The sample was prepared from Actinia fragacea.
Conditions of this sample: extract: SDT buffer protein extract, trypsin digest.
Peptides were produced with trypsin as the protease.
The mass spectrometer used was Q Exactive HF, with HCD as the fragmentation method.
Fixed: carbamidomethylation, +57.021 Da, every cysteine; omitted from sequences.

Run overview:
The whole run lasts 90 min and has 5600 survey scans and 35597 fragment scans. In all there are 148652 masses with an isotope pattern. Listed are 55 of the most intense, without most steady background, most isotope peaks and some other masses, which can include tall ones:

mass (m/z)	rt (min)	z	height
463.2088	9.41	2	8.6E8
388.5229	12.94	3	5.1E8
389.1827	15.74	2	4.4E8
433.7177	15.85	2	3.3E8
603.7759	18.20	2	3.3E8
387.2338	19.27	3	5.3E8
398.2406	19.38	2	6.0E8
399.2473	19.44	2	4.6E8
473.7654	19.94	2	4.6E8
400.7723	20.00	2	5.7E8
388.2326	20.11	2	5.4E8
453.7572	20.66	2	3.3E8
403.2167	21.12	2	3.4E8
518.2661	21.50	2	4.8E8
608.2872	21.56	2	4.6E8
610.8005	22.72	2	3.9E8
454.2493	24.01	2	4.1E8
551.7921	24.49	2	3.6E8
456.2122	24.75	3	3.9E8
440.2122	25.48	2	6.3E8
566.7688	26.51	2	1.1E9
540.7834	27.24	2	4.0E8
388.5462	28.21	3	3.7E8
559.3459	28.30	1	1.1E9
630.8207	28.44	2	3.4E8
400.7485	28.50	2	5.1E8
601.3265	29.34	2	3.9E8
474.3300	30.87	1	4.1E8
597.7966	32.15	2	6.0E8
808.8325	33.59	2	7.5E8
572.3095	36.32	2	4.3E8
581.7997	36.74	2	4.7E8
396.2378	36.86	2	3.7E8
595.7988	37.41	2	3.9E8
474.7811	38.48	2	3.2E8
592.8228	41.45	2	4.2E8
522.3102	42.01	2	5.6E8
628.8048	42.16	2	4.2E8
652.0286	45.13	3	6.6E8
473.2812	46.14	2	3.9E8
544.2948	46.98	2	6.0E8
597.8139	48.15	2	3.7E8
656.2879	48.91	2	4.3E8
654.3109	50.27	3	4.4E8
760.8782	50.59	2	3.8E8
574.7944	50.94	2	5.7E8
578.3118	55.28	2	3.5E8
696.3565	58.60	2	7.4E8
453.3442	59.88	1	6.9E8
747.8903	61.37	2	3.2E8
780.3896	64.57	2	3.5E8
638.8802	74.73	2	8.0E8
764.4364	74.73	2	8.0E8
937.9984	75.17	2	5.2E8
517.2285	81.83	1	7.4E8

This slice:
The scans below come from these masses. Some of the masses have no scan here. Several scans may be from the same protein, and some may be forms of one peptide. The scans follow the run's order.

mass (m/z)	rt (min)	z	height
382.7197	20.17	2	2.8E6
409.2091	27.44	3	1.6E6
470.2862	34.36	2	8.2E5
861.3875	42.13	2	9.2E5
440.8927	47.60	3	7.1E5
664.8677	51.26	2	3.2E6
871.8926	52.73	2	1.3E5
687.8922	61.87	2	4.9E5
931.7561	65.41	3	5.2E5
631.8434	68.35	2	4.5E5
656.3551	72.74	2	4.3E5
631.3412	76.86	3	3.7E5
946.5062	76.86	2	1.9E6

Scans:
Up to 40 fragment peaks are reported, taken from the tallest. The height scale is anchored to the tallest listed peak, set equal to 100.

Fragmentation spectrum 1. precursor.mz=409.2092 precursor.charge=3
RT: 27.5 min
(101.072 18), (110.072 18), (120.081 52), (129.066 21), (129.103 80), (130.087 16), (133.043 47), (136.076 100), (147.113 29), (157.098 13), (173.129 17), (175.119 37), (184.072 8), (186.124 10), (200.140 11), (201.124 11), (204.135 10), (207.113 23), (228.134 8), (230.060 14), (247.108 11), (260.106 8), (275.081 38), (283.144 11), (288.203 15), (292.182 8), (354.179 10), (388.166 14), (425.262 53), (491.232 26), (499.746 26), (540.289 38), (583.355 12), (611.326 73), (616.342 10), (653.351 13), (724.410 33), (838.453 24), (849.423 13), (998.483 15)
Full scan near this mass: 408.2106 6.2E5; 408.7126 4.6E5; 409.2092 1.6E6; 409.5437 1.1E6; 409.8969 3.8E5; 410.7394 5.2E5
Potential peptides:
- AGVCNLADHLR, probability 99%
Protein: Ferritin (LOC116295309, A0A6P8HU65, Actinia tenebrosa)
Matched peaks: 175.119 = y1, 288.203 = y2, 425.262 = y3, 540.289 = y4, 611.326 = y5, 724.410 = y6, 838.453 = y7, 998.483 = y8, 499.746 = y8 2+, 129.066 = b2, 228.134 = b3, 388.166 = b4, 491.232 = y8-NH3 2+, 101.072 = a2, 200.140 = a3, 129.103 = internal-GV-CO, 157.098 = internal-GV, 260.106 = internal-VC, 275.081 = internal-CN, 110.072 = imm(H), 133.043 = imm(C(cam))

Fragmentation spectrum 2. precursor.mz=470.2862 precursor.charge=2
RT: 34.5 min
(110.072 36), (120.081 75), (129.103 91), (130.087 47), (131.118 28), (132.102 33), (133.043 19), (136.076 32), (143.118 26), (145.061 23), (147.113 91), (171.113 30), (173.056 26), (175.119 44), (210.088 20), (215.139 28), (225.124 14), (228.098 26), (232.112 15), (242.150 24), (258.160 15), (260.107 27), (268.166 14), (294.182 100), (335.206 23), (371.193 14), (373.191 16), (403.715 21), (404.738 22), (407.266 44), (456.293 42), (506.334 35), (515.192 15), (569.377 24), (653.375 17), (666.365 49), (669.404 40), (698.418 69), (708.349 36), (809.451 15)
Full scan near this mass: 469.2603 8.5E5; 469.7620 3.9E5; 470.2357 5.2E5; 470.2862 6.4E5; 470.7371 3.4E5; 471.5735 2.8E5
Potential peptides:
- IQELPLAR, probability 99%
Protein: Nuclear transcription factor Y subunit gamma (LOC116287247, A0A6P8HB86, Actinia tenebrosa)
Matched peaks: 175.119 = y1, 456.293 = y4, 569.377 = y5, 698.418 = y6, 242.150 = b2, 371.193 = b3, 809.451 = y7-NH3, 404.738 = y7-H2O 2+, 225.124 = b2-NH3

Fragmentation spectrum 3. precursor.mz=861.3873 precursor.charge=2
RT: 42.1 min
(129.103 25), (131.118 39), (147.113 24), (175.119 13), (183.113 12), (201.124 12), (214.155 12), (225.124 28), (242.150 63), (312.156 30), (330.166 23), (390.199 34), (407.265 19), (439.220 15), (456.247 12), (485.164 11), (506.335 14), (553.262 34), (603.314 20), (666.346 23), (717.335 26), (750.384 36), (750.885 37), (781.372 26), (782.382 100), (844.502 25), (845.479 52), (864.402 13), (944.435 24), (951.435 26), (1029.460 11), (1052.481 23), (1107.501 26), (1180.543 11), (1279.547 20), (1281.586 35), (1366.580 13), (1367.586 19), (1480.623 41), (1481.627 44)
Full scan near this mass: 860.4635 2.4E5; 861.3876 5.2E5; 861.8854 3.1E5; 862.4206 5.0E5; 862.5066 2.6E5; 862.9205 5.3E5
Potential peptides:
- IQNSGDYYDLYGGEK, probability 99%
Protein: protein-tyrosine-phosphatase (LOC116294928, A0A6P8HSR6, Actinia tenebrosa)
Matched peaks: 147.113 = y1, 390.199 = y4, 553.262 = y5, 666.346 = y6, 781.372 = y7, 944.435 = y8, 1107.501 = y9, 1279.547 = y11, 1366.580 = y12, 1480.623 = y13, 242.150 = b2, 129.103 = y1-H2O, 225.124 = b2-NH3, 214.155 = a2, 1367.586 = y12 13C, 1481.627 = y13 13C

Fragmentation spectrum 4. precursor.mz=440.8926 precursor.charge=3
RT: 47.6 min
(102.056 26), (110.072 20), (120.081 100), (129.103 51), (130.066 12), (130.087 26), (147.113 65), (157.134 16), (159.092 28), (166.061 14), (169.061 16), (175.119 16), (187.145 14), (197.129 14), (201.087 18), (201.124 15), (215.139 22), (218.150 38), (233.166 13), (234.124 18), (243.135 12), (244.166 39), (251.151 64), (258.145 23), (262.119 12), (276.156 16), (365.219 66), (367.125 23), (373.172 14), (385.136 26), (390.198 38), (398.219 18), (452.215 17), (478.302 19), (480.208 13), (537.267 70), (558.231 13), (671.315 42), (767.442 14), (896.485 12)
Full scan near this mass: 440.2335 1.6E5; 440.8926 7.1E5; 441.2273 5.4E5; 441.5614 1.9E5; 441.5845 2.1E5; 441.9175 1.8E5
Potential peptides:
- LHFGTDLFNEK, probability 99%
Protein: Nicotinamide phosphoribosyltransferase (LOC116302032, A0A6P8IK00, Actinia tenebrosa)
Matched peaks: 147.113 = y1, 276.156 = y2, 390.198 = y3, 537.267 = y4, 251.151 = b2, 398.219 = b3, 671.315 = b6, 129.103 = y1-H2O, 130.087 = y1-NH3, 258.145 = y2-H2O, 373.172 = y3-NH3, 234.124 = internal-FN-CO, 262.119 = internal-FN, 102.056 = imm(E), 110.072 = imm(H), 120.081 = imm(F)

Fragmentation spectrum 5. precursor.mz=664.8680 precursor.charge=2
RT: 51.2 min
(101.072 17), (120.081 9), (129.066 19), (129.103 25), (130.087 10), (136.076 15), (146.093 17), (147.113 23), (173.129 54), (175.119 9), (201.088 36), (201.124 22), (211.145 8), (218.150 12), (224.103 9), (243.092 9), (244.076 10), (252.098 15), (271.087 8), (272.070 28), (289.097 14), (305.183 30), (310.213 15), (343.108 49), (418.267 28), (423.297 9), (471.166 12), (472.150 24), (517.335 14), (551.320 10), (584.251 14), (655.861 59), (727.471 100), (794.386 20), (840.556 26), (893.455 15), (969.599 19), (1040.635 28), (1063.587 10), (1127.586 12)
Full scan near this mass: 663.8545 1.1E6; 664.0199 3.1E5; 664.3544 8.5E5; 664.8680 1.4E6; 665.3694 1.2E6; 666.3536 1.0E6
Potential peptides:
- QCAELPLVLSAK, probability 99%
Protein: Nicotinamide phosphoribosyltransferase (LOC116302032, A0A6P8IK00, Actinia tenebrosa)
Matched peaks: 147.113 = y1, 218.150 = y2, 305.183 = y3, 418.267 = y4, 517.335 = y5, 727.471 = y7, 840.556 = y8, 969.599 = y9, 1040.635 = y10, 289.097 = b2, 129.103 = y1-H2O, 130.087 = y1-NH3, 201.124 = y2-NH3, 271.087 = b2-H2O, 272.070 = b2-NH3, 343.108 = b3-NH3, 471.166 = b4-H2O, 472.150 = b4-NH3, 584.251 = b5-H2O, 794.386 = b7-H2O, 893.455 = b8-H2O, 101.072 = a1, 655.861 = prec-H2O 2+, 201.088 = internal-AE, 211.145 = internal-LP, 310.213 = internal-PLV, 423.297 = internal-LPLV

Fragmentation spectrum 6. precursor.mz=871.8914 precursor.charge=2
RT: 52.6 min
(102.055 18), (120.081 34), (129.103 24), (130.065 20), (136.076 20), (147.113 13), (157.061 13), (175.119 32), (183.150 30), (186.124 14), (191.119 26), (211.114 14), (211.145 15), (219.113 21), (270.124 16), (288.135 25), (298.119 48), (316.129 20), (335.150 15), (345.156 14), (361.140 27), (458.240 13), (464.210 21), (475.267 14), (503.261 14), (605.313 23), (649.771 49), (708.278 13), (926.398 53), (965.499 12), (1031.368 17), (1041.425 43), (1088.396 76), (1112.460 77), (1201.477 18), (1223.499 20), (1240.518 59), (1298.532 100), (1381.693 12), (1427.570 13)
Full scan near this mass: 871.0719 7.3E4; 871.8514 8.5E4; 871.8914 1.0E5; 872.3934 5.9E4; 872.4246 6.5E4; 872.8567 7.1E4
Potential peptides:
- AFGNLQADGCNFICR, probability 99%
Protein: Cation-dependent mannose-6-phosphate receptor-like (LOC116286837, A0A6P8H0S4, Actinia tenebrosa)
Matched peaks: 175.119 = y1, 335.150 = y2, 926.398 = y7, 1041.425 = y8, 1112.460 = y9, 1240.518 = y10, 219.113 = b2, 503.261 = b5, 1223.499 = y10-NH3, 191.119 = a2, 475.267 = a5, 120.081 = imm(F)
Probable co-eluting peptide: EWEPLGCYEDSSDR [z=2] - 316.129 = b2, 464.210 = y4, 708.278 = y6, 1031.368 = y8, 1088.396 = y9, 1201.477 = y10, 1298.532 = y11, 1427.570 = y12

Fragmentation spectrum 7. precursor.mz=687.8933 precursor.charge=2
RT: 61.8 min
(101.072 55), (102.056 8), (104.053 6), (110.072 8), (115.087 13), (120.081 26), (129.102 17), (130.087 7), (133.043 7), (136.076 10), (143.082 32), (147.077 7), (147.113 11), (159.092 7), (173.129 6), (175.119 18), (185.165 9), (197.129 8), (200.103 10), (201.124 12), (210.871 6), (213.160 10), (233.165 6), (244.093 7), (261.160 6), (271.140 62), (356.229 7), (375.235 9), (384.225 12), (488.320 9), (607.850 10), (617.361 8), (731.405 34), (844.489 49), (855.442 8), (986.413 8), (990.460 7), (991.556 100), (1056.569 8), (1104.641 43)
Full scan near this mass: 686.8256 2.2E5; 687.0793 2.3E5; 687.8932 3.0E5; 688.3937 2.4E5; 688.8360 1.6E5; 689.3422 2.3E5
Potential peptides:
- AAQIFINELSLR, probability 99%
Protein: Nuclear transcription factor Y subunit gamma (LOC116287247, A0A6P8HB86, Actinia tenebrosa)
Matched peaks: 175.119 = y1, 375.235 = y3, 488.320 = y4, 617.361 = y5, 731.405 = y6, 844.489 = y7, 991.556 = y8, 1104.641 = y9, 143.082 = b2, 271.140 = b3, 384.225 = b4, 607.850 = y10-H2O 2+, 115.087 = a2, 356.229 = a4, 173.129 = internal-LS-CO, 200.103 = internal-AQ, 201.124 = internal-LS, 233.165 = internal-IF-CO, 244.093 = internal-NE, 261.160 = internal-IF, 101.072 = imm(Q), 102.056 = imm(E), 120.081 = imm(F)

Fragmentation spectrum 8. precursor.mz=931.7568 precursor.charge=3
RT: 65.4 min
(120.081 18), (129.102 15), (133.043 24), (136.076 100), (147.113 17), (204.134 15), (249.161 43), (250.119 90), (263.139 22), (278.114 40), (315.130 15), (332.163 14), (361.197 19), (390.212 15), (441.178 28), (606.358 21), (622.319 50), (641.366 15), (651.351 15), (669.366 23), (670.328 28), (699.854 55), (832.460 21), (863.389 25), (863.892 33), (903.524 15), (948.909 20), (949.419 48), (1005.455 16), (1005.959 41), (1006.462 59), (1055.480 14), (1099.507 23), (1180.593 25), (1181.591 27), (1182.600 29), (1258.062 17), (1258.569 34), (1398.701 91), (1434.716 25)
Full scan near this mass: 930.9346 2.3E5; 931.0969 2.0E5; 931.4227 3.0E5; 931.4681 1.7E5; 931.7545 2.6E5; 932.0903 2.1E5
Potential peptides:
- NYYGCEMAGFSIPAAEHSTITTWGK selected as M+2, probability 90%
Protein: a variant or close relative of Nicotinamide phosphoribosyltransferase (LOC116302032, A0A6P8IK00, Actinia tenebrosa)
Matched peaks: 147.113 = y1, 204.134 = y2, 390.212 = y3, 1398.701 = y13, 699.854 = y13 2+, 278.114 = b2, 441.178 = b3, 129.102 = y1-H2O, 250.119 = a2, 120.081 = imm(F), 133.043 = imm(C(cam)), 136.076 = imm(Y)

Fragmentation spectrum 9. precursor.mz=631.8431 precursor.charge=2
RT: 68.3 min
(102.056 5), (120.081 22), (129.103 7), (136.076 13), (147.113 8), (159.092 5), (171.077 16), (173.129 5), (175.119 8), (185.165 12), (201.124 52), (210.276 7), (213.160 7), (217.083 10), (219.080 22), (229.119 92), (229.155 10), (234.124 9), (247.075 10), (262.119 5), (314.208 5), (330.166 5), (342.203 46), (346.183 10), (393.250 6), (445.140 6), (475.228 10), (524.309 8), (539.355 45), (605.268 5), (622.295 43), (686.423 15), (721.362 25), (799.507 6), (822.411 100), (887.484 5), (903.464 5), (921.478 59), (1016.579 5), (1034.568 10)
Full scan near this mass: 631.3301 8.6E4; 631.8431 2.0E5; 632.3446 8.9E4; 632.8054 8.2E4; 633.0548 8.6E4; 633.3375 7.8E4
Potential peptides:
- DLLVTVFENGR, probability 99%
Protein: Nicotinamide phosphoribosyltransferase (LOC116302032, A0A6P8IK00, Actinia tenebrosa)
Matched peaks: 175.119 = y1, 346.183 = y3, 475.228 = y4, 622.295 = y5, 721.362 = y6, 822.411 = y7, 921.478 = y8, 1034.568 = y9, 229.119 = b2, 342.203 = b3, 605.268 = y5-NH3, 903.464 = y8-H2O, 524.309 = b5-H2O, 201.124 = a2, 314.208 = a3, 185.165 = internal-LV-CO, 213.160 = internal-LV, 102.056 = imm(E), 120.081 = imm(F)

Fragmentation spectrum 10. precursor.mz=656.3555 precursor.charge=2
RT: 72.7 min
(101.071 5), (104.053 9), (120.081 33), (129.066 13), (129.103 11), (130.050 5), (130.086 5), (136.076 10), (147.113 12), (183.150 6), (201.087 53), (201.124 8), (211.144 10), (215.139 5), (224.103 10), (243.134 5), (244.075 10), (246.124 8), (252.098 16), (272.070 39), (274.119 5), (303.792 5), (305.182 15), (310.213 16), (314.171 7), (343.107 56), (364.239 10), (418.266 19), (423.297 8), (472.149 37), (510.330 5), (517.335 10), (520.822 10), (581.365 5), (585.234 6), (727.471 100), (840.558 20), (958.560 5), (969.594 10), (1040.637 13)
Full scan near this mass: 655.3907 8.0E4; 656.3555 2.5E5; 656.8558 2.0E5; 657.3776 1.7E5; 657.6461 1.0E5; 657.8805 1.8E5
Relative to scan 5, the neutral mass is about 17.03 Da lighter. The peaks in common include that scan's y1, y3, y4, y5, y7, y8, y9 and y10. Shifted by that mass: that scan's b2 to 272.070.
Potential peptides:
- [-17.0265]-QCAELPLVLSAK, probability 99%
Protein: Nicotinamide phosphoribosyltransferase (LOC116302032, A0A6P8IK00, Actinia tenebrosa)
Matched peaks: 147.113 = y1, 305.182 = y3, 418.266 = y4, 517.335 = y5, 727.471 = y7, 364.239 = y7 2+, 840.558 = y8, 969.594 = y9, 1040.637 = y10, 520.822 = y10 2+, 272.070 = b2, 343.107 = b3, 472.149 = b4, 585.234 = b5, 129.103 = y1-H2O, 130.086 = y1-NH3, 201.124 = y2-NH3, 244.075 = a2, 183.150 = internal-LP-CO, 201.087 = internal-AE, 211.144 = internal-LP, 215.139 = internal-EL-CO, 243.134 = internal-EL, 310.213 = internal-PLV, 314.171 = internal-AEL, 423.297 = internal-LPLV, 510.330 = internal-PLVLS, 581.365 = internal-PLVLSA, 101.071 = imm(Q)

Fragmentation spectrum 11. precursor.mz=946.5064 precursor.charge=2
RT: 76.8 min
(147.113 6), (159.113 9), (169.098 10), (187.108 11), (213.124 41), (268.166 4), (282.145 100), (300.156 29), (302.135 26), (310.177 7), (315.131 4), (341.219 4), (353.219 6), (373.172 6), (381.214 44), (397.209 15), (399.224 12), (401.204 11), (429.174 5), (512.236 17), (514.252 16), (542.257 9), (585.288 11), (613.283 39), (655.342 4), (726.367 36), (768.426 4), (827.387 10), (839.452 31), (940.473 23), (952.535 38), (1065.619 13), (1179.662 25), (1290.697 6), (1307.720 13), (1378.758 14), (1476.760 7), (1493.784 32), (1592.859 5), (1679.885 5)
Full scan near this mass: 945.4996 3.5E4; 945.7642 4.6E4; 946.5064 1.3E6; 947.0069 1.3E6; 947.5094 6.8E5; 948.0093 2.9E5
Potential peptides:
- [+42.0106]-AVSVDAQNILLLTDSYK, probability 99%
Protein: a variant or close relative of Nicotinamide phosphoribosyltransferase (LOC116302032, A0A6P8IK00, Actinia tenebrosa)
Matched peaks: 147.113 = y1, 310.177 = y2, 397.209 = y3, 512.236 = y4, 613.283 = y5, 726.367 = y6, 839.452 = y7, 952.535 = y8, 1065.619 = y9, 1179.662 = y10, 1307.720 = y11, 1378.758 = y12, 1493.784 = y13, 1592.859 = y14, 1679.885 = y15, 213.124 = b2, 300.156 = b3, 399.224 = b4, 514.252 = b5, 585.288 = b6, 827.387 = b8, 940.473 = b9, 1290.697 = y11-NH3, 1476.760 = y13-NH3, 282.145 = b3-H2O, 381.214 = b4-H2O, 159.113 = internal-VS-CO, 169.098 = internal-VS-H2O, 187.108 = internal-VS, 302.135 = internal-SVD, 315.131 = internal-DAQ, 341.219 = internal-NIL, 373.172 = internal-SVDA, 401.204 = internal-VSVD, 429.174 = internal-DAQN

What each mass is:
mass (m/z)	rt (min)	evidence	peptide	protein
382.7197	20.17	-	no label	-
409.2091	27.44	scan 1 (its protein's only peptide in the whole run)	AGVCNLADHLR	Ferritin (A0A6P8HU65) (rests on one peptide)
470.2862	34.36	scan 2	IQELPLAR	Nuclear transcription factor Y subunit gamma (A0A6P8HB86)
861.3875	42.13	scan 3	IQNSGDYYDLYGGEK	protein-tyrosine-phosphatase (A0A6P8HSR6)
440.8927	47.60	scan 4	LHFGTDLFNEK	Nicotinamide phosphoribosyltransferase (A0A6P8IK00)
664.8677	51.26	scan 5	QCAELPLVLSAK	Nicotinamide phosphoribosyltransferase (A0A6P8IK00)
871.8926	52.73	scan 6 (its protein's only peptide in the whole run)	AFGNLQADGCNFICR	Cation-dependent mannose-6-phosphate receptor-like (A0A6P8H0S4) (rests on one peptide)
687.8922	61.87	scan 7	AAQIFINELSLR	Nuclear transcription factor Y subunit gamma (A0A6P8HB86)
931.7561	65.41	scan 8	NYYGCEMAGFSIPAAEHSTITTWGK selected as M+2	a variant or close relative of Nicotinamide phosphoribosyltransferase (A0A6P8IK00)
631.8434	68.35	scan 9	DLLVTVFENGR	Nicotinamide phosphoribosyltransferase (A0A6P8IK00)
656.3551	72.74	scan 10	[-17.0265]-QCAELPLVLSAK	Nicotinamide phosphoribosyltransferase (A0A6P8IK00)
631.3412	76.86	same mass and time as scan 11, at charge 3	[+42.0106]-AVSVDAQNILLLTDSYK	a variant or close relative of Nicotinamide phosphoribosyltransferase (A0A6P8IK00)
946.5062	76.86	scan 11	[+42.0106]-AVSVDAQNILLLTDSYK	a variant or close relative of Nicotinamide phosphoribosyltransferase (A0A6P8IK00)

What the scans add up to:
- Scans 2 and 7: 2 peptides of Nuclear transcription factor Y subunit gamma (LOC116287247, A0A6P8HB86, Actinia tenebrosa). These scans cover residues 38-45 and 70-81 of its 379 residues.
- Scans 4, 5, 8, 9, 10 and 11: 5 peptides of Nicotinamide phosphoribosyltransferase (LOC116302032, A0A6P8IK00, Actinia tenebrosa) or of its close relatives.